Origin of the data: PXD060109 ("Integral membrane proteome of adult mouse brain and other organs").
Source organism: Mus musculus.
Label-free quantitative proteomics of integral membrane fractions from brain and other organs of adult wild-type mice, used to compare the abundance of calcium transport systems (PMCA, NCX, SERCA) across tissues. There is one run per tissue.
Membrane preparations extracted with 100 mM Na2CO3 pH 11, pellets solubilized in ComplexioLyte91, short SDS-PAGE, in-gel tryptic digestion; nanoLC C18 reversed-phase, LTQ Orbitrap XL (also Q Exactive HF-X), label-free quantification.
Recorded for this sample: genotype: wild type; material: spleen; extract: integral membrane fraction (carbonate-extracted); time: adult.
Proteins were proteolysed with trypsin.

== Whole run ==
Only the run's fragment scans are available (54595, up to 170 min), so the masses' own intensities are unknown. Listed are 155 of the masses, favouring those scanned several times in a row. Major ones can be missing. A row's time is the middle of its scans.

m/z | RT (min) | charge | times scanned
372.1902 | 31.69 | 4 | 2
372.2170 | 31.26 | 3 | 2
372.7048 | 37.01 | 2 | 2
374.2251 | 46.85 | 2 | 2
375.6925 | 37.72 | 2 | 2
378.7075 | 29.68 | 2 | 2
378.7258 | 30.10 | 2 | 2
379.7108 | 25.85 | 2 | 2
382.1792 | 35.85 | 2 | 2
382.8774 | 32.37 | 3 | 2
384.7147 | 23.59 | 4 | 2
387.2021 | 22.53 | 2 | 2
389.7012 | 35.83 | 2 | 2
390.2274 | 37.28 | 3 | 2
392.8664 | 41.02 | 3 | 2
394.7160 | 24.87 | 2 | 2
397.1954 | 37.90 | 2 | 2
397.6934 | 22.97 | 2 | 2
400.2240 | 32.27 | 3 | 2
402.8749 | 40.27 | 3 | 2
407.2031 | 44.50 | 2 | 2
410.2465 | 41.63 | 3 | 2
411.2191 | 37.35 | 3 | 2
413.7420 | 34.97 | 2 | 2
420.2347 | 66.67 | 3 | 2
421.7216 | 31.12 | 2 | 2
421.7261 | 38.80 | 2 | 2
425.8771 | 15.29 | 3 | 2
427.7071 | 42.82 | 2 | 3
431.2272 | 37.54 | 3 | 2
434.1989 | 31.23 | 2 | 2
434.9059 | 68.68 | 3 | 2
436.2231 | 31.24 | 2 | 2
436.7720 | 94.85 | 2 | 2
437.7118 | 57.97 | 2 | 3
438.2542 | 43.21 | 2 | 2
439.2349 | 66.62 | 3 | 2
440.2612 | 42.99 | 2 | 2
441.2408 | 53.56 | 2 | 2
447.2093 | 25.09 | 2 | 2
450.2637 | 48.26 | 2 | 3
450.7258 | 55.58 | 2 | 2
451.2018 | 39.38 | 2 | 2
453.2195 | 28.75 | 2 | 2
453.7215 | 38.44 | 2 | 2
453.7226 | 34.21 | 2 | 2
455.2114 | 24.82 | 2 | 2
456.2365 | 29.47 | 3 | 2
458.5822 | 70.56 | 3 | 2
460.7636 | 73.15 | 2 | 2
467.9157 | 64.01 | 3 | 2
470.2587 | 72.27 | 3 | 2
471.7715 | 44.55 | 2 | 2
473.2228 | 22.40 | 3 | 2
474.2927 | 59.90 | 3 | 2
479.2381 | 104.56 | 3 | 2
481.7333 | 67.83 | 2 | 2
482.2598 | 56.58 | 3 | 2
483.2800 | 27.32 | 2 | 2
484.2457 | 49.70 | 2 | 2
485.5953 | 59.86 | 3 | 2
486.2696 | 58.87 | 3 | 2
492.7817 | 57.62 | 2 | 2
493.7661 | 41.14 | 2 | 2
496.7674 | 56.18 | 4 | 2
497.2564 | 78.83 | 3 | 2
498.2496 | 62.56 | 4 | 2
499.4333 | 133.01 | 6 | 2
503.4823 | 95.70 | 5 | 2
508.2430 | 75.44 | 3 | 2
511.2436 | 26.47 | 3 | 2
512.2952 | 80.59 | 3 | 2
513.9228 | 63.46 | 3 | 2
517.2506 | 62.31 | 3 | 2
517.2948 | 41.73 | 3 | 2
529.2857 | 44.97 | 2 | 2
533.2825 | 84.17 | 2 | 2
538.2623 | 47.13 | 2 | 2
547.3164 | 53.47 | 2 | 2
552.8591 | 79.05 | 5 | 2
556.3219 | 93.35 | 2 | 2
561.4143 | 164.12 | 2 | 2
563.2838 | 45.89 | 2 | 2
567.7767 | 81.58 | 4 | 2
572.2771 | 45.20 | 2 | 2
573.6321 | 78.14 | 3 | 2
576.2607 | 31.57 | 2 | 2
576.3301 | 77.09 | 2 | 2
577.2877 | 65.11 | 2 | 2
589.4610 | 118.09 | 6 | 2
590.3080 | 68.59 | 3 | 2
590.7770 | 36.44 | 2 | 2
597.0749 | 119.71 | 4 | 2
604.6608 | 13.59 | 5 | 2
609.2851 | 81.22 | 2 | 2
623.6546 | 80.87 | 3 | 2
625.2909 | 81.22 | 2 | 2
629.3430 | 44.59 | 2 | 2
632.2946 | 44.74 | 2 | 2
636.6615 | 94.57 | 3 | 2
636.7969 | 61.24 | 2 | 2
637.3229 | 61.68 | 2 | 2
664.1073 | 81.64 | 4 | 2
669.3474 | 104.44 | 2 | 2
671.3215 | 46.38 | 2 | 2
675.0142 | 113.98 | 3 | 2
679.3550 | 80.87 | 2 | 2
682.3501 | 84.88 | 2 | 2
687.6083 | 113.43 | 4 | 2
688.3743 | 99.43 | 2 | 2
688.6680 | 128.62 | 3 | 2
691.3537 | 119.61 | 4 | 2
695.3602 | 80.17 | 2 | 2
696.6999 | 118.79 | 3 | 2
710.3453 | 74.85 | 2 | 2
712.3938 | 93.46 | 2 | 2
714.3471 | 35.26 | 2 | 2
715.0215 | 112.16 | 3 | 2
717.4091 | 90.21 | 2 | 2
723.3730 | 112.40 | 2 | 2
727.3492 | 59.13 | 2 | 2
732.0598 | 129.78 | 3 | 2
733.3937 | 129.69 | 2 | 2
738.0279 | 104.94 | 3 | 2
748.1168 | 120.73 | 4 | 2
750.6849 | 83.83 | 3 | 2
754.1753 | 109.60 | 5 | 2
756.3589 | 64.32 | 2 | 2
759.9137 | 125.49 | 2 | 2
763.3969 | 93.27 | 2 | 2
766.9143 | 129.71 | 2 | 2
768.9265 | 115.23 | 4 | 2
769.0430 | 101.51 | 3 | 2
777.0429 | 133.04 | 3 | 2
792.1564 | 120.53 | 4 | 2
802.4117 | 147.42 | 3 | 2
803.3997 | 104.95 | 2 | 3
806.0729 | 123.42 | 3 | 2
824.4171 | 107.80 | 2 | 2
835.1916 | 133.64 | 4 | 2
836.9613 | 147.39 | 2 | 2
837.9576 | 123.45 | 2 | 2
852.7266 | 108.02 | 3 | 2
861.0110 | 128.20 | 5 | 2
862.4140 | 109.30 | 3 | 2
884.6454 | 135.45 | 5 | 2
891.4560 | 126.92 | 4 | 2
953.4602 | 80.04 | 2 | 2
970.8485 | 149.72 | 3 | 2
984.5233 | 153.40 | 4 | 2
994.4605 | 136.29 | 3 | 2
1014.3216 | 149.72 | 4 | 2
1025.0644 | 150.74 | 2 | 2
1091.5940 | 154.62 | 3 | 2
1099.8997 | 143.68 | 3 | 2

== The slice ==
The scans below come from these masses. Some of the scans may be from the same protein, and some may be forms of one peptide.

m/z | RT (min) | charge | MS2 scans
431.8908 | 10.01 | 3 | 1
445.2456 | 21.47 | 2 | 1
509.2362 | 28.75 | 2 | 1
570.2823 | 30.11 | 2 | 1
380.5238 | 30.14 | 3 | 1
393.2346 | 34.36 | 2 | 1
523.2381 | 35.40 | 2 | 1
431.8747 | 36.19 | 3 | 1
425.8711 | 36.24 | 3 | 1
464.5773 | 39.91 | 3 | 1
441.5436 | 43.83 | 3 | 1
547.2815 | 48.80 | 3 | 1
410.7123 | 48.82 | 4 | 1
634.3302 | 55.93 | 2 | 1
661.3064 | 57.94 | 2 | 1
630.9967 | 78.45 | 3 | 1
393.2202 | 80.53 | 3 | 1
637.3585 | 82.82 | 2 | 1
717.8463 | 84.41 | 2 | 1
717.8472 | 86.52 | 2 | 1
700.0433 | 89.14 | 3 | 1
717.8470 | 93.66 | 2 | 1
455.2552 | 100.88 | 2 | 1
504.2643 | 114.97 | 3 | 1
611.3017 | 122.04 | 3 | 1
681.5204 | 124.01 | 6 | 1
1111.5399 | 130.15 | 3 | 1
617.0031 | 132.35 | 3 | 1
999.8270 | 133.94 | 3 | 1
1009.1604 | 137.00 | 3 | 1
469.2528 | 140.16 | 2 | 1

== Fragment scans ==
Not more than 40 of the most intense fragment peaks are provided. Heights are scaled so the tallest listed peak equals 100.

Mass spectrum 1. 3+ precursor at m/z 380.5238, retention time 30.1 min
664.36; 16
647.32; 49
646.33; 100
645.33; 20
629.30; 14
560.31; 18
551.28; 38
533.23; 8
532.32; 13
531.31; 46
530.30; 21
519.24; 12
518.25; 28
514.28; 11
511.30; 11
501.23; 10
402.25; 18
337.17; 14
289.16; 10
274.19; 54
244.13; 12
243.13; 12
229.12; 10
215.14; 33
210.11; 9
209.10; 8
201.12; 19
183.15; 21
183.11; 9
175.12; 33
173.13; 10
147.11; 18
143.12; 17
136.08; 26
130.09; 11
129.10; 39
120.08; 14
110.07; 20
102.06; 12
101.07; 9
Assignments: 147.11 y1, 519.24 y4, 244.13 b2, 129.10 y1-H2O, 130.09 y1-NH3, 501.23 y4-H2O, 102.06 immonium E, 136.08 immonium Y
Assignment: KDTYLENEK
Assignment confidence: high, 90%
Source protein: Dolichyl-diphosphooligosaccharide--protein glycosyltransferase subunit 1 (Rpn1, Q91YQ5)

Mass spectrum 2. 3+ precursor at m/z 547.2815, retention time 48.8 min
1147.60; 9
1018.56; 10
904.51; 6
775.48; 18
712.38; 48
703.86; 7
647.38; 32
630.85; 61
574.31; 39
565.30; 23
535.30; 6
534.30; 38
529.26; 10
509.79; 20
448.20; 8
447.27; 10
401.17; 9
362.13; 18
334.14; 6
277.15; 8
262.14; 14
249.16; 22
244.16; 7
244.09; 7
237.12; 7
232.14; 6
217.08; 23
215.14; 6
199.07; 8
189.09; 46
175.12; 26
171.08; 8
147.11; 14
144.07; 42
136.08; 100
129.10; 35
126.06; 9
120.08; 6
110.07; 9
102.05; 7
Assignments: 175.12 y1, 447.27 y4, 534.30 y5, 647.38 y6, 775.48 y7, 1018.56 y9, 509.79 y9++, 1147.60 y10, 574.31 y10++, 630.85 y11++, 712.38 y12++, 217.08 b2, 565.30 y10-H2O++, 703.86 y12-NH3++, 199.07 b2-H2O, 362.13 b3-H2O, 189.09 a2, 244.09 internal EN, 249.16 internal YL-CO, 277.15 internal YL, 102.05 immonium E, 136.08 immonium Y
Assignment: DTYLENEKLSSGKR
Assignment confidence: very high, 99%
Source protein: Dolichyl-diphosphooligosaccharide--protein glycosyltransferase subunit 1 (Rpn1, Q91YQ5)

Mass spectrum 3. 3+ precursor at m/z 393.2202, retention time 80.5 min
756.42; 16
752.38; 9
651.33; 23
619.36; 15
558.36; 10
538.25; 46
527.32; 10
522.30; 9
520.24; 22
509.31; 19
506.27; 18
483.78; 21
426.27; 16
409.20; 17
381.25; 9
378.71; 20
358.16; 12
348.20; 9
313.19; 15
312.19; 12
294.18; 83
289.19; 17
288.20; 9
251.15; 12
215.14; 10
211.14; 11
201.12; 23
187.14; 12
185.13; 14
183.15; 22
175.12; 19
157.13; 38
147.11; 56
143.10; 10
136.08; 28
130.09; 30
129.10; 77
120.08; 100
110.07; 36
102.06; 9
Assignments: 147.11 y1, 294.18 y2, 538.25 y4, 651.33 y5, 752.38 y6, 313.19 b3, 426.27 b4, 527.32 b5, 129.10 y1-H2O, 130.09 y1-NH3, 520.24 y4-H2O, 509.31 b5-H2O, 312.19 b6-NH3++, 183.15 internal PL-CO, 187.14 internal LT-CO, 211.14 internal PL, 215.14 internal LT, 358.16 internal LED, 102.06 immonium E, 120.08 immonium F
Assignment: KSPLTLEDFK
Assignment confidence: very high, 99%
Source protein: Serine/threonine-protein kinase N1 (Pkn1, P70268)

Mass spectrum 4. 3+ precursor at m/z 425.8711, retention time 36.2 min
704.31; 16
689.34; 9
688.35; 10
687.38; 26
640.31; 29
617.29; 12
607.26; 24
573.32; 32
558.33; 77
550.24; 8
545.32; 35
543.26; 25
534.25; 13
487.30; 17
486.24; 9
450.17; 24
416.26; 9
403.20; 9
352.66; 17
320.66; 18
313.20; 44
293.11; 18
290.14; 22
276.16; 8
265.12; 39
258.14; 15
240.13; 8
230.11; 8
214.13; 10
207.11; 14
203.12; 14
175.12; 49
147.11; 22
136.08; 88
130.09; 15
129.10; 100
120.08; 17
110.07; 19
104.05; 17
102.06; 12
Assignments: 175.12 y1, 290.14 y2, 450.17 y3, 102.06 immonium E
Assignment: LKTEGSD[Dehydrated]LC[Carbamidomethyl]DR
Assignment confidence: very low, 15%
Competing matches: LKT[Dehydrated]EGSDLC[Carbamidomethyl]DR, very low, 10%; LKTEGS[Dehydrated]DLC[Carbamidomethyl]DR, very low, 5%; LKTE[Dehydrated]GSDLC[Carbamidomethyl]DR, very low, 5%; none of these, moderate, 65%
Same sequence; the site is what is uncertain.
Source protein: Dolichyl-diphosphooligosaccharide--protein glycosyltransferase subunit 1 (Rpn1, Q91YQ5), if the peptide is right

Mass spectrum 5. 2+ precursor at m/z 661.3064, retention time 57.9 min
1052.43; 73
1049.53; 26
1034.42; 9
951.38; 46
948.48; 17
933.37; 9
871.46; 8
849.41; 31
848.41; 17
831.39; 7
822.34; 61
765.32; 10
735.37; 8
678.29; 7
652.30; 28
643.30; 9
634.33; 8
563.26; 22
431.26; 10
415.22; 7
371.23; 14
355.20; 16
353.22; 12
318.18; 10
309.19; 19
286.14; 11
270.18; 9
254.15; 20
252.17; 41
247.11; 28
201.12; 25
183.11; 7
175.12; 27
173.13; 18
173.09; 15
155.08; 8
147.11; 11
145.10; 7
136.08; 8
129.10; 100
Assignments: 175.12 y1, 563.26 y4, 678.29 y5, 765.32 y6, 822.34 y7, 951.38 y8, 1052.43 y9, 270.18 b2, 371.23 b3, 933.37 y8-H2O, 1034.42 y9-H2O, 252.17 b2-H2O, 353.22 b3-H2O, 652.30 parent-H2O++
Assignment: [Formyl]-LKTEGSDLC[Carbamidomethyl]DR
Assignment confidence: moderate, 70%
Competing matches: LK[Formyl]TEGSDLC[Carbamidomethyl]DR, very low, 20%
Same sequence; the site is what is uncertain.
Source protein: Dolichyl-diphosphooligosaccharide--protein glycosyltransferase subunit 1 (Rpn1, Q91YQ5)

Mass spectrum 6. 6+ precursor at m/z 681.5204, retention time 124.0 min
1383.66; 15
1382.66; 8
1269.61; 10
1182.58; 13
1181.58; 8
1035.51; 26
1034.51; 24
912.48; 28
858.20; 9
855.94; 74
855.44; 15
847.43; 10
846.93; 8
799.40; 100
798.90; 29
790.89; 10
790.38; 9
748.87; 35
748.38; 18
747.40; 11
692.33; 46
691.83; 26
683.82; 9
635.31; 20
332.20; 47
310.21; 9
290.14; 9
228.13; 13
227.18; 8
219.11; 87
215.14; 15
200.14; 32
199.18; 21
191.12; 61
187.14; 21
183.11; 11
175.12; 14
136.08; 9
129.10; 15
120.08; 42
Assignments: 228.13 b2, 129.10 y1-H2O, 200.14 a2, 120.08 immonium F, 136.08 immonium Y
Assignment: NIQVDSPYDISRAPDELHYTYLDTFGRPVIVAYKK
Assignment confidence: low, 60%
Competing matches: none of these, low, 40%
Source protein: Dolichyl-diphosphooligosaccharide--protein glycosyltransferase subunit 1 (Rpn1, Q91YQ5), if the peptide is right
Probably mixed in: AFIITINSFGTELSKEDR, 3+, precursor 681.03. Ions: 175.12 y1, 219.11 b2, 290.14 y2, 332.20 b3, 747.40 y6, 1034.51 y9, 1181.58 y10, 1382.66 y12

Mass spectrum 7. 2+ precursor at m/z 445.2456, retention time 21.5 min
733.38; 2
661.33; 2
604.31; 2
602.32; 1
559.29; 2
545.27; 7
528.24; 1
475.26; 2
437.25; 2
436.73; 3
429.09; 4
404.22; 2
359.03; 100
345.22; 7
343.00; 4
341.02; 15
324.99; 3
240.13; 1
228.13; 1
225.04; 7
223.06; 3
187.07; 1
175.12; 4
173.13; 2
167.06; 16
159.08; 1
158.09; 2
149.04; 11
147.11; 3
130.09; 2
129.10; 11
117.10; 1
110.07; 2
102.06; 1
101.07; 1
Assignments: 175.12 y1, 345.22 y3, 733.38 y7, 545.27 b5, 158.09 y1-NH3, 528.24 b5-NH3, 436.73 parent-NH3++
Assignment: RATTDLGR
Assignment confidence: high, 90%
Source protein: Serine/threonine-protein kinase N1 (Pkn1, P70268)

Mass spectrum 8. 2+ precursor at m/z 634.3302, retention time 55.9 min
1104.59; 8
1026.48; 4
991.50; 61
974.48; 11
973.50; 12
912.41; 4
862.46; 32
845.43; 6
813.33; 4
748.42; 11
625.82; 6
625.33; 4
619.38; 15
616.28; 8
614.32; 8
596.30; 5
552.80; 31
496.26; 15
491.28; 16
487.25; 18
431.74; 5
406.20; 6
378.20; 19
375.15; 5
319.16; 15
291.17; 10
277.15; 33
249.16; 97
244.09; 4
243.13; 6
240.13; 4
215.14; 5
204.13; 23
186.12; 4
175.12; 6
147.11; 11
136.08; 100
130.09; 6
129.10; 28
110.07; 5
Assignments: 147.11 y1, 204.13 y2, 291.17 y3, 378.20 y4, 491.28 y5, 619.38 y6, 748.42 y7, 862.46 y8, 431.74 y8++, 991.50 y9, 496.26 y9++, 1104.59 y10, 552.80 y10++, 277.15 b2, 406.20 b3, 129.10 y1-H2O, 130.09 y1-NH3, 186.12 y2-H2O, 845.43 y8-NH3, 973.50 y9-H2O, 974.48 y9-NH3, 487.25 y9-H2O++, 249.16 a2, 625.33 parent-H2O++, 625.82 parent-NH3++, 215.14 internal LE-CO, 243.13 internal LE, 244.09 internal EN, 136.08 immonium Y
Assignment: YLENEKLSSGK
Assignment confidence: very high, 99%
Source protein: Dolichyl-diphosphooligosaccharide--protein glycosyltransferase subunit 1 (Rpn1, Q91YQ5)

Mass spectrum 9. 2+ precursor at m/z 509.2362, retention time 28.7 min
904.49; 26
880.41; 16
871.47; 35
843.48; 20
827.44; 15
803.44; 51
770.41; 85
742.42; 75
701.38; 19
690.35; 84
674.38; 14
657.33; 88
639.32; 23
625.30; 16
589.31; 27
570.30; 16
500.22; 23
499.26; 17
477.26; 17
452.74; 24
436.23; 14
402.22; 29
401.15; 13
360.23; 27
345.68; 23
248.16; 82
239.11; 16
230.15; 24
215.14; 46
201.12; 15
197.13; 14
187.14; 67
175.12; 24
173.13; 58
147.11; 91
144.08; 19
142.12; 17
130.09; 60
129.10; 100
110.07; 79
Assignments: 147.11 y1, 880.41 y8, 239.11 b2, 129.10 y1-H2O, 130.09 y1-NH3, 589.31 y5-H2O, 110.07 immonium H
Assignment: HTGDISMEK
Assignment confidence: high, 90%
Source protein: Serine/threonine-protein kinase N1 (Pkn1, P70268)
Probably mixed in: NRVEASITK, 2+, precursor 509.29. Ions: 248.16 y2, 499.26 b4, 570.30 b5, 657.33 b6, 770.41 b7

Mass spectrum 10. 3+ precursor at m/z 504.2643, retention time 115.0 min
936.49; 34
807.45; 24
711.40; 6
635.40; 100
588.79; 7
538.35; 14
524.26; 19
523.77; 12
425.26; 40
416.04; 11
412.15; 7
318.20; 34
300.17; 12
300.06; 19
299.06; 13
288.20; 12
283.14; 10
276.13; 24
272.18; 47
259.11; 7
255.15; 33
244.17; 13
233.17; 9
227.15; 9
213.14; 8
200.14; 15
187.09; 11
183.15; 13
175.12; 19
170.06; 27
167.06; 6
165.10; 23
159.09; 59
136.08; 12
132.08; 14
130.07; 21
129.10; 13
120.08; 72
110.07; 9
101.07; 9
Assignments: 175.12 y1, 288.20 y2, 425.26 y3, 213.14 y3++, 538.35 y4, 635.40 y5, 318.20 y5++, 807.45 y7, 936.49 y8, 300.17 b2, 523.77 y9-H2O++, 524.26 y9-NH3++, 272.18 a2, 276.13 internal FQ, 101.07 immonium Q, 110.07 immonium H, 120.08 immonium F, 159.09 immonium W
Assignment: WLFQEGDPIHLR
Assignment confidence: very high, 99%
Source protein: Low affinity immunoglobulin gamma Fc region receptor III-A (Fcgr4, A0A0B4J1G0)

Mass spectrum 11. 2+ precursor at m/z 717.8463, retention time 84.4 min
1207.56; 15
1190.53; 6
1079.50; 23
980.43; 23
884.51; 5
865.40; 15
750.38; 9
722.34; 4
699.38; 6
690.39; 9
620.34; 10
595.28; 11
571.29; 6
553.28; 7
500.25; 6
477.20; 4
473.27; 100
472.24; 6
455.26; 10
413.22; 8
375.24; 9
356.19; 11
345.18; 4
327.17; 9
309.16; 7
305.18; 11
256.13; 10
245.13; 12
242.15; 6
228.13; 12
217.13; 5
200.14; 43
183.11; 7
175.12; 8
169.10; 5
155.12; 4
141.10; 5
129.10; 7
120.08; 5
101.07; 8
Assignments: 175.12 y1, 375.24 y3, 750.38 y6, 865.40 y7, 980.43 y8, 1079.50 y9, 1207.56 y10, 228.13 b2, 356.19 b3, 455.26 b4, 1190.53 y10-NH3, 595.28 y10-H2O++, 200.14 a2, 242.15 internal IQ, 101.07 immonium Q
Assignment: NIQVDS[Formyl]PYDISR
Assignment confidence: high, 90%
Source protein: Dolichyl-diphosphooligosaccharide--protein glycosyltransferase subunit 1 (Rpn1, Q91YQ5)

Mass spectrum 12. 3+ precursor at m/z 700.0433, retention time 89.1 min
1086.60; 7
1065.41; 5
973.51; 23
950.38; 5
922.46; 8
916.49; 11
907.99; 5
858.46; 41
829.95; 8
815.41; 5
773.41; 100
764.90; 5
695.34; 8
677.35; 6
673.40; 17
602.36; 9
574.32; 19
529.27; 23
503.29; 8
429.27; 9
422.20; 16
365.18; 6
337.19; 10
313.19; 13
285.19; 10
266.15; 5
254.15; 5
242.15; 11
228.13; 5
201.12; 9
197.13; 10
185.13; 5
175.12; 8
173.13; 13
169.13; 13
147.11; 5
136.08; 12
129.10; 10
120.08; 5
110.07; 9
Assignments: 175.12 y1, 503.29 y4, 602.36 y5, 673.40 y6, 201.12 b2, 173.13 a2, 110.07 immonium H
Assignment: SLETEHKAVTSEIAVLQSR
Assignment confidence: high, 90%
Source protein: Dolichyl-diphosphooligosaccharide--protein glycosyltransferase subunit 1 (Rpn1, Q91YQ5)

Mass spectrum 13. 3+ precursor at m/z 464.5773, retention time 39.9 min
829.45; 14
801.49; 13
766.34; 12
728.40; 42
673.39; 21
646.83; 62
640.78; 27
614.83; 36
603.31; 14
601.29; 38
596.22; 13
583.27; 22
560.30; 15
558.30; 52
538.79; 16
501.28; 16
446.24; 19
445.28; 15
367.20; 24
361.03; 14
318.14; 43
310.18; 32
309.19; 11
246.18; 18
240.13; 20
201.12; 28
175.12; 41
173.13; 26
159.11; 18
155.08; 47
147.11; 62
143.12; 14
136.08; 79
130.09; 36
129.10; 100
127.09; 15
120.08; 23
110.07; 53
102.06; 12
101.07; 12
Assignments: 147.11 y1, 246.18 y2, 445.28 y4, 560.30 y5, 673.39 y6, 801.49 y7, 538.79 y9++, 603.31 y10++, 646.83 y11++, 129.10 y1-H2O, 130.09 y1-NH3, 614.83 y11-CH4SO++, 159.11 a2, 101.07 immonium Q, 102.06 immonium E
Assignment: VSEM[Oxidation]QKLDAQVK
Assignment confidence: very high, 99%
Source protein: Dolichyl-diphosphooligosaccharide--protein glycosyltransferase subunit 1 (Rpn1, Q91YQ5)

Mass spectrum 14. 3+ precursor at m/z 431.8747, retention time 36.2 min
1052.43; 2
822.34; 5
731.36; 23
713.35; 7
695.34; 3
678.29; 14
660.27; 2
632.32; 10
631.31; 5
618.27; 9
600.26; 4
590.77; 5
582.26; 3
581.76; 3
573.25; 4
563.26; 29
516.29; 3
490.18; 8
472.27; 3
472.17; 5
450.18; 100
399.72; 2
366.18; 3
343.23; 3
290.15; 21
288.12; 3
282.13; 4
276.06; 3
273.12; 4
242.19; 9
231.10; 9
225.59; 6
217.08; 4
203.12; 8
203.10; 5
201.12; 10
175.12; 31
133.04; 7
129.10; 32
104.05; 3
Assignments: 175.12 y1, 290.15 y2, 450.18 y3, 225.59 y3++, 563.26 y4, 282.13 y4++, 678.29 y5, 822.34 y7, 1052.43 y9, 590.77 y10++, 242.19 b2, 343.23 b3, 731.36 b7, 366.18 b7++, 273.12 y2-NH3, 217.08 y3-NH3++, 660.27 y5-H2O, 581.76 y10-H2O++, 582.26 y10-NH3++, 713.35 b7-H2O, 203.10 internal TE-CO, 231.10 internal TE, 276.06 internal C[Carbamidomethyl]D, 288.12 internal TEG, 133.04 immonium C(cam)
Assignment: LKTEGSDLC[Carbamidomethyl]DR
Assignment confidence: very high, 99%
Source protein: Dolichyl-diphosphooligosaccharide--protein glycosyltransferase subunit 1 (Rpn1, Q91YQ5)

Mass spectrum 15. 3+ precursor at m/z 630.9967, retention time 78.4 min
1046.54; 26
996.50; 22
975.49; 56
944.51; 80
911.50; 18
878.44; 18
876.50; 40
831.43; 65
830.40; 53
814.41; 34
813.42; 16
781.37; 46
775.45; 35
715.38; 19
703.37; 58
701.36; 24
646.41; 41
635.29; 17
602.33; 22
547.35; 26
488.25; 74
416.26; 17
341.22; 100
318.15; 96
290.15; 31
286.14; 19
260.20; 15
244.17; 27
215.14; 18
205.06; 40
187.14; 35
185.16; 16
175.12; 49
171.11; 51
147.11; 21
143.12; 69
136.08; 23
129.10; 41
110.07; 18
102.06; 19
Assignments: 147.11 y1, 260.20 y2, 547.35 y5, 646.41 y6, 775.45 y7, 876.50 y8, 701.36 b7, 830.40 b8, 129.10 y1-H2O, 102.06 immonium E
Assignment: SSLRGEAENATEVSTVLK
Assignment confidence: high, 90%
Source protein: Serine/threonine-protein kinase N1 (Pkn1, P70268)
Probably mixed in: M[Oxidation]GLIQTADQLR, 2+, precursor 631.33. Ions: 175.12 y1, 205.06 b2, 318.15 b3, 416.26 y3, 602.33 y5, 703.37 y6, 831.43 y7, 944.51 y8

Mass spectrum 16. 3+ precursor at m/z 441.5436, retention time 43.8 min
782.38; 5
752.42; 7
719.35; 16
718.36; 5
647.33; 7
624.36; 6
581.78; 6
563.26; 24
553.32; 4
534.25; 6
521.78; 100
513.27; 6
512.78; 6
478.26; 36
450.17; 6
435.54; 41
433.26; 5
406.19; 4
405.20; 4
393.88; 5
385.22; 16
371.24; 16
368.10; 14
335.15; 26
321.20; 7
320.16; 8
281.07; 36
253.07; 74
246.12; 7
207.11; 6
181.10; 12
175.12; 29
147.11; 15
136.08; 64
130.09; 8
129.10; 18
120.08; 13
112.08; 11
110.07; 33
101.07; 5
Assignments: 175.12 y1, 371.24 y3, 321.20 y5++, 385.22 y6++, 478.26 y7++, 521.78 y8++, 393.88 y9+++, 281.07 b2, 368.10 b3, 624.36 y5-NH3, 752.42 y6-NH3, 512.78 y8-H2O++, 513.27 y8-NH3++, 253.07 a2, 435.54 parent-H2O+++, 101.07 immonium Q, 110.07 immonium H
Assignment: C[Pyro-carbamidomethyl]HSWQNRPVR
Assignment confidence: moderate, 75%
Competing matches: none of these, very low, 25%
Source protein: Low affinity immunoglobulin gamma Fc region receptor III-A (Fcgr4, A0A0B4J1G0), if the peptide is right

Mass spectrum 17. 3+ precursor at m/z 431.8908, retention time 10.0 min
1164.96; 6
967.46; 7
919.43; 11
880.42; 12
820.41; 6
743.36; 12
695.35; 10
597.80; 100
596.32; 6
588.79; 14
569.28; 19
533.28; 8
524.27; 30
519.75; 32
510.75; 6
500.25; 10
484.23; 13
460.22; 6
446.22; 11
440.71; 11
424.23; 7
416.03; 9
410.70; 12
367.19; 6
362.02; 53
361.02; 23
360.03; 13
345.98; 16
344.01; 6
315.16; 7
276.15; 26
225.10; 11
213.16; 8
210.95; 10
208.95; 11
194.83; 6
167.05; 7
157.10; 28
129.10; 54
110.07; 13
Assignments: 276.15 y2, 500.25 y4, 743.36 y6, 880.42 y7, 440.71 y7++, 967.46 y8, 484.23 y8++, 519.75 y9++, 569.28 y10++, 597.80 y11++, 157.10 b2, 510.75 y9-H2O++, 588.79 y11-H2O++, 533.28 b6-H2O, 129.10 a2, 225.10 internal SH, 315.16 internal GVAS, 424.23 internal ASHK, 110.07 immonium H
Assignment: VGVASHKDSHKE
Assignment confidence: very high, 99%
Source protein: Protein S100-A8 (S100a8, P27005)

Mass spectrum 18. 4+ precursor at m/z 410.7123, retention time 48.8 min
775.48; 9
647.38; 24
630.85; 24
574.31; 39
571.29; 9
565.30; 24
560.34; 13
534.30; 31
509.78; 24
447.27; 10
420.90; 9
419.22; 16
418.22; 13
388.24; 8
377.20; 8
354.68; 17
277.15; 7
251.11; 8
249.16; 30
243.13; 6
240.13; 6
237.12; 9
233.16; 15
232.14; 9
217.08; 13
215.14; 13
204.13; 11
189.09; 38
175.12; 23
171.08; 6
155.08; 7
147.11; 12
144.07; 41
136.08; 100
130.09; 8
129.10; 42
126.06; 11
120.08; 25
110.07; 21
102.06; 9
Same neutral mass as scan 2, in a different charge state and at about the same time. Shared peaks include scan 2's y1, y4, y5, y6, y7, y9++, y10++ and y11++.
Assignments: 175.12 y1, 447.27 y4, 534.30 y5, 647.38 y6, 775.48 y7, 388.24 y7++, 509.78 y9++, 574.31 y10++, 630.85 y11++, 420.90 y11+++, 217.08 b2, 565.30 y10-H2O++, 189.09 a2, 215.14 internal LE-CO, 243.13 internal LE, 249.16 internal YL-CO, 277.15 internal YL, 102.06 immonium E, 136.08 immonium Y
Assignment: DTYLENEKLSSGKR
Assignment confidence: very high, 99%
Source protein: Dolichyl-diphosphooligosaccharide--protein glycosyltransferase subunit 1 (Rpn1, Q91YQ5)

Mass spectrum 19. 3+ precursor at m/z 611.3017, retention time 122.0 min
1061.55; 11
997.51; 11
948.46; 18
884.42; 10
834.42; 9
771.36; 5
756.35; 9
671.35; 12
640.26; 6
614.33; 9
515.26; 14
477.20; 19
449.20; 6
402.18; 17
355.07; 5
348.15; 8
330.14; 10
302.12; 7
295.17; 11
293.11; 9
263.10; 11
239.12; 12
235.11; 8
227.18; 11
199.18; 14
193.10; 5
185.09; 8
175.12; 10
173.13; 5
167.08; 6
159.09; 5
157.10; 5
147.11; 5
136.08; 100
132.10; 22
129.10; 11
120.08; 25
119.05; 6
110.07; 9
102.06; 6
Assignments: 132.10 y1, 295.17 y2, 771.36 y6, 884.42 y7, 239.12 b2, 402.18 b3, 515.26 b4, 614.33 b5, 671.35 b6, 834.42 b7, 948.46 b8, 1061.55 b9, 129.10 internal VG-CO, 157.10 internal VG, 167.08 internal PS-H2O, 185.09 internal PS, 293.11 internal YE, 330.14 internal PSY-H2O, 348.15 internal PSY, 477.20 internal PSYE, 640.26 internal PSYEY, 102.06 immonium E, 110.07 immonium H, 136.08 immonium Y
Assignment: THYIVGYNLPSYEYL
Assignment confidence: very high, 99%
Source protein: Dolichyl-diphosphooligosaccharide--protein glycosyltransferase subunit 1 (Rpn1, Q91YQ5)

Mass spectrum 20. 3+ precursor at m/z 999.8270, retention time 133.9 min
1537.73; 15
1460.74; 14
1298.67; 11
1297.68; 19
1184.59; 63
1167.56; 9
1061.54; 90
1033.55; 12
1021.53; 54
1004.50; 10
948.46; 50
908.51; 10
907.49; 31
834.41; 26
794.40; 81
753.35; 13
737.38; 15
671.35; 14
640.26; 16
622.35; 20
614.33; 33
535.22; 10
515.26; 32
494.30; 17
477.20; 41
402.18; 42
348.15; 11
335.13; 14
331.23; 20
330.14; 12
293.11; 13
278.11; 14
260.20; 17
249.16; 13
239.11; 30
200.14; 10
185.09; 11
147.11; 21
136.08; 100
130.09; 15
Against scan 19, this peptide measures about 1165.58 Da heavier. Shared peaks include scan 19's b2, b3, b4, b5, b6, b7, b8 and b9. Moved by the same mass: scan 19's y1 to 1297.68 (y11 here), y2 to 1460.74 (y12 here).
Assignments: 147.11 y1, 260.20 y2, 331.23 y3, 494.30 y4, 622.35 y5, 737.38 y6, 794.40 y7, 907.49 y8, 1021.53 y9, 1184.59 y10, 1297.68 y11, 1460.74 y12, 239.11 b2, 402.18 b3, 515.26 b4, 614.33 b5, 671.35 b6, 834.41 b7, 948.46 b8, 1061.54 b9, 1537.73 b13, 130.09 y1-NH3, 1004.50 y9-NH3, 1167.56 y10-NH3, 1033.55 a9, 185.09 internal PS, 278.11 internal YN, 293.11 internal YE, 330.14 internal PSY-H2O, 335.13 internal GYN, 348.15 internal PSY, 477.20 internal PSYE, 640.26 internal PSYEY, 753.35 internal PSYEYL, 136.08 immonium Y
Assignment: THYIVGYNLPSYEYLYNLGDQYALK
Assignment confidence: very high, 99%
Source protein: Dolichyl-diphosphooligosaccharide--protein glycosyltransferase subunit 1 (Rpn1, Q91YQ5)

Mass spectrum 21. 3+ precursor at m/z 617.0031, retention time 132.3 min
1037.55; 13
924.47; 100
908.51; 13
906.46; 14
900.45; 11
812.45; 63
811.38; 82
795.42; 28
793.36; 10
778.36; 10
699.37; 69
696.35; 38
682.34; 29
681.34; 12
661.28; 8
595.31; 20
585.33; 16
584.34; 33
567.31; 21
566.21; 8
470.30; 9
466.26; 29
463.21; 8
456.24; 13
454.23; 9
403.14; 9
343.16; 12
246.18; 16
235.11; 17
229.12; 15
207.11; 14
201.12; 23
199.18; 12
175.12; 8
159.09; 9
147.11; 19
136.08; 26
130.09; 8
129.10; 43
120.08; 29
Assignments: 147.11 y1, 246.18 y2, 466.26 y4, 595.31 y5, 696.35 y6, 811.38 y7, 924.47 y8, 1037.55 y9, 229.12 b2, 470.30 b4, 699.37 b6, 812.45 b7, 129.10 y1-H2O, 130.09 y1-NH3, 793.36 y7-H2O, 906.46 y8-H2O, 567.31 b5-H2O, 682.34 b6-NH3, 795.42 b7-NH3, 908.51 b8-NH3, 201.12 a2, 343.16 internal LDN, 403.14 internal DTEG, 456.24 internal LDNL, 136.08 immonium Y
Assignment: DLKLDNLLLDTEGYVK
Assignment confidence: very high, 99%
Source protein: Serine/threonine-protein kinase N1 (Pkn1, P70268)

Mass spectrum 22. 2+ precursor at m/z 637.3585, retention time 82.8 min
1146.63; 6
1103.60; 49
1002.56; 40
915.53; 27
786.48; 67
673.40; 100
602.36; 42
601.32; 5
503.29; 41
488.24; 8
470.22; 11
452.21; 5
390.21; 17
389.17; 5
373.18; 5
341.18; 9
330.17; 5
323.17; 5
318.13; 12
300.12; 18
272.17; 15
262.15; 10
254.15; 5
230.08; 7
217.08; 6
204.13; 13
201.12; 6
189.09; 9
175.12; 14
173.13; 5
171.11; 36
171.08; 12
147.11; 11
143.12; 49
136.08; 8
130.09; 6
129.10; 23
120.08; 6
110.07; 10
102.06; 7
Relative to scan 12, this peptide measures about 824.41 Da lighter. The peaks in common include scan 12's y1, y4, y5 and y6.
Assignments: 175.12 y1, 262.15 y2, 390.21 y3, 503.29 y4, 602.36 y5, 673.40 y6, 786.48 y7, 915.53 y8, 1002.56 y9, 1103.60 y10, 171.11 b2, 488.24 b5, 601.32 b6, 373.18 y3-NH3, 254.15 b3-H2O, 341.18 b4-H2O, 470.22 b5-H2O, 143.12 a2, 171.08 internal TS-H2O, 173.13 internal VT-CO, 189.09 internal TS, 201.12 internal VT, 217.08 internal SE, 300.12 internal TSE-H2O, 318.13 internal TSE, 330.17 internal SEI, 102.06 immonium E
Assignment: AVTSEIAVLQSR
Assignment confidence: very high, 99%
Source protein: Dolichyl-diphosphooligosaccharide--protein glycosyltransferase subunit 1 (Rpn1, Q91YQ5)

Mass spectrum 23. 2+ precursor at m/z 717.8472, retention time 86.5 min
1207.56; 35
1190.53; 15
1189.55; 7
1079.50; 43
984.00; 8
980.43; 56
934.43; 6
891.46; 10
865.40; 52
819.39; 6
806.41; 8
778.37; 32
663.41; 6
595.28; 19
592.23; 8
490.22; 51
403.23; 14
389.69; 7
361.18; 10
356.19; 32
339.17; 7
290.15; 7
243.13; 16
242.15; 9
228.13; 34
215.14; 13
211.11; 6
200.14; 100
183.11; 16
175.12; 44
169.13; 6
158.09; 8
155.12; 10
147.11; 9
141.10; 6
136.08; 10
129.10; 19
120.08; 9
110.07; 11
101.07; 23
The same precursor as scan 11, but 2 min later. A modification may sit on another residue here, which would move the fragments between the two sites. Shared peaks include that scan's b2, b3, y1, y7, y8, y9 and y10.
Assignments: 175.12 y1, 290.15 y2, 403.23 y3, 778.37 y6, 389.69 y6++, 865.40 y7, 980.43 y8, 1079.50 y9, 1207.56 y10, 228.13 b2, 356.19 b3, 158.09 y1-NH3, 1189.55 y10-H2O, 1190.53 y10-NH3, 595.28 y10-H2O++, 211.11 b2-NH3, 339.17 b3-NH3, 200.14 a2, 242.15 internal IQ, 101.07 immonium Q, 136.08 immonium Y
Assignment: NIQVDSPYDIS[Formyl]R
Assignment confidence: high, 90%
Source protein: Dolichyl-diphosphooligosaccharide--protein glycosyltransferase subunit 1 (Rpn1, Q91YQ5)

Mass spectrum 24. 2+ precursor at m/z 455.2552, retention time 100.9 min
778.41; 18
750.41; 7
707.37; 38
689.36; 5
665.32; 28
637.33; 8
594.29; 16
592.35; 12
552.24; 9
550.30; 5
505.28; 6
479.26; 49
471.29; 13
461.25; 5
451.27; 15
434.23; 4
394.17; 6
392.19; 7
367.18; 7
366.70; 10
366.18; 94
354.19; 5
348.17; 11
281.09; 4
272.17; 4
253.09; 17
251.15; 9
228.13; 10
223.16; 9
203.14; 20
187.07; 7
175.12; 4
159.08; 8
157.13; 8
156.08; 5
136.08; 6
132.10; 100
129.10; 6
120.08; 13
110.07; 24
Assignments: 132.10 y1, 203.14 y2, 366.18 b3, 479.26 b4, 592.35 b5, 707.37 b6, 354.19 b6++, 778.41 b7, 348.17 b3-H2O, 461.25 b4-H2O, 689.36 b6-H2O, 451.27 a4, 750.41 a7, 159.08 internal DA-CO, 187.07 internal DA, 223.16 internal HI-CO, 251.15 internal HI, 253.09 internal DH, 110.07 immonium H
Assignment: IDHILDAL
Assignment confidence: high, 95%
Source protein: Dolichyl-diphosphooligosaccharide--protein glycosyltransferase subunit 1 (Rpn1, Q91YQ5)

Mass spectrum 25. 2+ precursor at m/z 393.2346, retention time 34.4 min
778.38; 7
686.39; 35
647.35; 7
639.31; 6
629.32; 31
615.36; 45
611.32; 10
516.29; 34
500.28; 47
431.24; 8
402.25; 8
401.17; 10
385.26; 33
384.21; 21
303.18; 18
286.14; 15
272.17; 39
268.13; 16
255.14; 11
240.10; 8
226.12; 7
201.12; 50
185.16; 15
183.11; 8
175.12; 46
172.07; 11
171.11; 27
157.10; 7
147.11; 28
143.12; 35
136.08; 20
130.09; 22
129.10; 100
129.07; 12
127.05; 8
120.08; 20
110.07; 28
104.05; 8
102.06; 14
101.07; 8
Assignments: 175.12 y1, 303.18 y2, 402.25 y3, 516.29 y4, 615.36 y5, 686.39 y6, 171.11 b2, 143.12 a2, 101.07 immonium Q
Assignment: VAVNVQR
Assignment confidence: very high, 99%
Source protein: Ras GTPase-activating protein 4 (Rasa4, Q6PFQ7)

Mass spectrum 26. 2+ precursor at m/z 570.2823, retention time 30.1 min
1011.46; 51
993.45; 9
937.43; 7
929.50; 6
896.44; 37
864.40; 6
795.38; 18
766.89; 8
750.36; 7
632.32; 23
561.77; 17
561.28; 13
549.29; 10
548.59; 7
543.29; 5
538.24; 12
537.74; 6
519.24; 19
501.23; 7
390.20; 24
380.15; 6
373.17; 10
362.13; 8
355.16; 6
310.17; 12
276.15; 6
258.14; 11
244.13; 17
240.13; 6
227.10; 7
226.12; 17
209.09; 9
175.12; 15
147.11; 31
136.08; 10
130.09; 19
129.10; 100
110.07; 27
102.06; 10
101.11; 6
The same neutral mass as scan 1, at another charge and at about the same time. Shared peaks include that scan's b2, y1 and y4.
Assignments: 147.11 y1, 276.15 y2, 390.20 y3, 519.24 y4, 632.32 y5, 795.38 y6, 896.44 y7, 1011.46 y8, 244.13 b2, 750.36 b6, 864.40 b7, 993.45 b8, 129.10 y1-H2O, 130.09 y1-NH3, 258.14 y2-H2O, 373.17 y3-NH3, 501.23 y4-H2O, 226.12 b2-H2O, 227.10 b2-NH3, 101.11 a1, 561.28 parent-H2O++, 561.77 parent-NH3++, 362.13 internal DTY-H2O, 380.15 internal DTY, 102.06 immonium E, 136.08 immonium Y
Assignment: KDTYLENEK
Assignment confidence: very high, 99%
Source protein: Dolichyl-diphosphooligosaccharide--protein glycosyltransferase subunit 1 (Rpn1, Q91YQ5)

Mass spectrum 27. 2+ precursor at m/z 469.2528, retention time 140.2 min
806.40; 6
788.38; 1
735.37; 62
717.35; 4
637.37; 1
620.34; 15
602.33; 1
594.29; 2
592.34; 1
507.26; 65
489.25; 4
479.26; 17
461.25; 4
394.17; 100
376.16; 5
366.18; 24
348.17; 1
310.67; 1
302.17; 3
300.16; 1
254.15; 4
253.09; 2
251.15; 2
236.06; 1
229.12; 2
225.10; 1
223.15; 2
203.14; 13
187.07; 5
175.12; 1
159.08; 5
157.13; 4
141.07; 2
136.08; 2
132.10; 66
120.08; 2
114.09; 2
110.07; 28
Assignments: 132.10 y1, 203.14 y2, 394.17 b3, 507.26 b4, 620.34 b5, 310.67 b5++, 735.37 b6, 806.40 b7, 300.16 y3-H2O, 376.16 b3-H2O, 489.25 b4-H2O, 602.33 b5-H2O, 717.35 b6-H2O, 114.09 a1, 229.12 a2, 366.18 a3, 479.26 a4, 592.34 a5, 159.08 internal DA-CO, 187.07 internal DA, 223.15 internal HI-CO, 225.10 internal DH-CO, 251.15 internal HI, 253.09 internal DH, 110.07 immonium H
Assignment: [Formyl]-IDHILDAL
Assignment confidence: low, 50%
Competing matches: none of these, low, 50%
Source protein: Dolichyl-diphosphooligosaccharide--protein glycosyltransferase subunit 1 (Rpn1, Q91YQ5), if the peptide is right

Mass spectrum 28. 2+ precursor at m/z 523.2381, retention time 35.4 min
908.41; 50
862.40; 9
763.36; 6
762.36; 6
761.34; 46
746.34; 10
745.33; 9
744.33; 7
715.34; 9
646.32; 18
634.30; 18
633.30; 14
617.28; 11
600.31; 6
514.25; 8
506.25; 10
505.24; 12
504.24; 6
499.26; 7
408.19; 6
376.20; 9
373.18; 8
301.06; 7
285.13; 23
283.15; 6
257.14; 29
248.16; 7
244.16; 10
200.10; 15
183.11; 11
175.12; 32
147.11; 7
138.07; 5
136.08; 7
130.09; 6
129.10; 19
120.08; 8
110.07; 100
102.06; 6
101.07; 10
Assignments: 175.12 y1, 646.32 y5, 761.34 y6, 908.41 y7, 285.13 b2, 499.26 y4-H2O, 257.14 a2, 102.06 immonium E, 110.07 immonium H, 120.08 immonium F
Assignment: HFDET[Formyl]VNR
Assignment confidence: high, 85%
Competing matches: none of these, very low, 15%
Source protein: Dolichyl-diphosphooligosaccharide--protein glycosyltransferase subunit 1 (Rpn1, Q91YQ5)

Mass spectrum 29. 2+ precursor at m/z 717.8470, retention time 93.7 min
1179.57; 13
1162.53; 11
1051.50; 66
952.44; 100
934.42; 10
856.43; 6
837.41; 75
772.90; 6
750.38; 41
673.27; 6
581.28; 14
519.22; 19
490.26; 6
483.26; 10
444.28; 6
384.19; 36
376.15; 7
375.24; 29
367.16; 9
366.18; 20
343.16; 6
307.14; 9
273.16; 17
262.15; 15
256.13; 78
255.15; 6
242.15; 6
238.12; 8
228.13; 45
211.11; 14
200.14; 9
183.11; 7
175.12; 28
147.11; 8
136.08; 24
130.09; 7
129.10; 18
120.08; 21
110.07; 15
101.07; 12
Same precursor as scan 11, but 9 min later. A modification may sit on another residue here, which would move the fragments between the two sites. Recurring here: scan 11's y1, y3 and y6.
Assignments: 175.12 y1, 262.15 y2, 375.24 y3, 490.26 y4, 750.38 y6, 837.41 y7, 952.44 y8, 1051.50 y9, 1179.57 y10, 256.13 b2, 384.19 b3, 483.26 b4, 934.42 y8-H2O, 1162.53 y10-NH3, 581.28 y10-H2O++, 238.12 b2-H2O, 366.18 b3-H2O, 367.16 b3-NH3, 228.13 a2, 242.15 internal IQ, 343.16 internal QVD, 376.15 internal PYD, 101.07 immonium Q, 136.08 immonium Y
Assignment: [Formyl]-NIQVDSPYDISR
Assignment confidence: moderate, 75%
Competing matches: none of these, very low, 25%
Source protein: Dolichyl-diphosphooligosaccharide--protein glycosyltransferase subunit 1 (Rpn1, Q91YQ5), if the peptide is right

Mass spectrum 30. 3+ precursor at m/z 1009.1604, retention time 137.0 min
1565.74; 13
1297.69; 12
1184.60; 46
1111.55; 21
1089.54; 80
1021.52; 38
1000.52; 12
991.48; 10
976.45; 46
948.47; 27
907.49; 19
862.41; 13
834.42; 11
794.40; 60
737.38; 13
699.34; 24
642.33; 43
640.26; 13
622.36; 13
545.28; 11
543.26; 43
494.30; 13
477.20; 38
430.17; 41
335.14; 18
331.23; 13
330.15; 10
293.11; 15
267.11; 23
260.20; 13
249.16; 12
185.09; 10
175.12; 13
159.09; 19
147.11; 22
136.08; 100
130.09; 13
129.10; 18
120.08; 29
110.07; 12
Against scan 20, this peptide measures about 28.00 Da heavier. Recurring here: scan 20's y4, y5, y6, y7, y8, y9, y10 and y11. Moved by the same mass: that scan's b2 to 267.11, b3 to 430.17, b4 to 543.26, b5 to 642.33, b6 to 699.34.
Assignments: 147.11 y1, 260.20 y2, 331.23 y3, 494.30 y4, 622.36 y5, 737.38 y6, 794.40 y7, 907.49 y8, 1021.52 y9, 1184.60 y10, 1297.69 y11, 267.11 b2, 430.17 b3, 543.26 b4, 642.33 b5, 699.34 b6, 862.41 b7, 976.45 b8, 1089.54 b9, 545.28 b9++, 1565.74 b13, 129.10 y1-H2O, 130.09 y1-NH3, 834.42 a7, 185.09 internal PS, 293.11 internal YE, 477.20 internal PSYE, 640.26 internal PSYEY, 110.07 immonium H, 136.08 immonium Y
Assignment: [Formyl]-THYIVGYNLPSYEYLYNLGDQYALK
Assignment confidence: moderate, 80%
Competing matches: T[Formyl]HYIVGYNLPSYEYLYNLGDQYALK, very low, 10%
Same sequence; the site is what is uncertain.
Source protein: Dolichyl-diphosphooligosaccharide--protein glycosyltransferase subunit 1 (Rpn1, Q91YQ5)

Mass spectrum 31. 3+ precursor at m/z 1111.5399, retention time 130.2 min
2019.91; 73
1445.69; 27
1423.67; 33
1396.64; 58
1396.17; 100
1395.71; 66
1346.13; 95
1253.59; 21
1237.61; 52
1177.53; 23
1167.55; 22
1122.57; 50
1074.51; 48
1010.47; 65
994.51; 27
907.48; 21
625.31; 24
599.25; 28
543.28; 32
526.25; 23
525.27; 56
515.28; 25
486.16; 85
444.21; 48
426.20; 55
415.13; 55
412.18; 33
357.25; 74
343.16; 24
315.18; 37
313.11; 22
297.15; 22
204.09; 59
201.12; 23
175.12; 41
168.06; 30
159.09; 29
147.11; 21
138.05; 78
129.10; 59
Assignments: 175.12 y1, 907.48 y7, 994.51 y8, 1122.57 y9, 1237.61 y10, 1423.67 y11, 2019.91 y17, 1010.47 y17++, 1074.51 y18++, 1167.55 y19++, 1253.59 y21++, 1346.13 y23++, 343.16 b3, 444.21 b4, 543.28 b5, 426.20 b4-H2O, 525.27 b5-H2O, 526.25 b5-NH3, 625.31 b6-NH3, 201.12 a2, 515.28 a5, 315.18 internal WK, 159.09 immonium W
Assignment: LDNTVVGQTAWKPC[Carbamidomethyl]GPNAWDQSFTLELER
Assignment confidence: very high, 99%
Source protein: Serine/threonine-protein kinase N1 (Pkn1, P70268)

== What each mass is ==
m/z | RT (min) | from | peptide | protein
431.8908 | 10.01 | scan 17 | VGVASHKDSHKE | S100a8
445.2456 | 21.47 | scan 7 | RATTDLGR | Pkn1
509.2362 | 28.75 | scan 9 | HTGDISMEK | Pkn1
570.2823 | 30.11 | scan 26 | KDTYLENEK | Rpn1
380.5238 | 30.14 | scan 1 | KDTYLENEK | Rpn1
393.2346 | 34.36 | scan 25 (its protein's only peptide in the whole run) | VAVNVQR | Rasa4 (rests on one peptide)
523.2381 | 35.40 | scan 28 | HFDET[Formyl]VNR | Rpn1
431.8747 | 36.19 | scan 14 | LKTEGSDLC[Carbamidomethyl]DR | Rpn1
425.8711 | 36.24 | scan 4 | LKTEGSD[Dehydrated]LC[Carbamidomethyl]DR (only a guess) | Rpn1, if the peptide is right
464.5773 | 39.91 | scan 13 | VSEM[Oxidation]QKLDAQVK | Rpn1
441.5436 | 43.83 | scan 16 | C[Pyro-carbamidomethyl]HSWQNRPVR (uncertain) | Fcgr4, if the peptide is right
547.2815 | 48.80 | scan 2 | DTYLENEKLSSGKR | Rpn1
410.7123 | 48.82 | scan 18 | DTYLENEKLSSGKR | Rpn1
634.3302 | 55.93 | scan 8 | YLENEKLSSGK | Rpn1
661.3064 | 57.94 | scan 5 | [Formyl]-LKTEGSDLC[Carbamidomethyl]DR (site uncertain) | Rpn1
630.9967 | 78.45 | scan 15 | SSLRGEAENATEVSTVLK | Pkn1
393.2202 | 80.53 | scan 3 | KSPLTLEDFK | Pkn1
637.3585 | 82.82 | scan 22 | AVTSEIAVLQSR | Rpn1
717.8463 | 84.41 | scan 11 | NIQVDS[Formyl]PYDISR | Rpn1
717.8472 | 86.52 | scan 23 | NIQVDSPYDIS[Formyl]R | Rpn1
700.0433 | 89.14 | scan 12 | SLETEHKAVTSEIAVLQSR | Rpn1
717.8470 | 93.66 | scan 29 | [Formyl]-NIQVDSPYDISR (uncertain) | Rpn1, if the peptide is right
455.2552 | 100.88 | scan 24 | IDHILDAL | Rpn1
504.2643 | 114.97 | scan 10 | WLFQEGDPIHLR | Fcgr4
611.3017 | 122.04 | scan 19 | THYIVGYNLPSYEYL | Rpn1
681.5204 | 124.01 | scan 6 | NIQVDSPYDISRAPDELHYTYLDTFGRPVIVAYKK (uncertain) | Rpn1, if the peptide is right
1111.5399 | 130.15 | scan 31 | LDNTVVGQTAWKPC[Carbamidomethyl]GPNAWDQSFTLELER | Pkn1
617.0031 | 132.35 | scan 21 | DLKLDNLLLDTEGYVK | Pkn1
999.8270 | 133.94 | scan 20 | THYIVGYNLPSYEYLYNLGDQYALK | Rpn1
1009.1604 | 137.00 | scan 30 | [Formyl]-THYIVGYNLPSYEYLYNLGDQYALK (site uncertain) | Rpn1
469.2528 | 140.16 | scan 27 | [Formyl]-IDHILDAL (only a guess) | Rpn1, if the peptide is right

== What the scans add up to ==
- Scans 1, 2, 5, 8, 11, 12, 13, 14, 18, 19, 20, 22, 23, 24, 26, 28 and 30: 12 peptides of Dolichyl-diphosphooligosaccharide--protein glycosyltransferase subunit 1 (Rpn1, Q91YQ5). These scans cover residues 329-353, 381-392, 496-503, 519-560, 580-594 and 601-608 of its 608 residues. Scans 4, 6, 27 and 29 may belong here too.
- Scans 3, 7, 9, 15, 21 and 31: 6 peptides of Serine/threonine-protein kinase N1 (Pkn1, P70268). These scans cover residues 61-68, 382-428, 547-555, 611-620 and 744-759 of its 946 residues.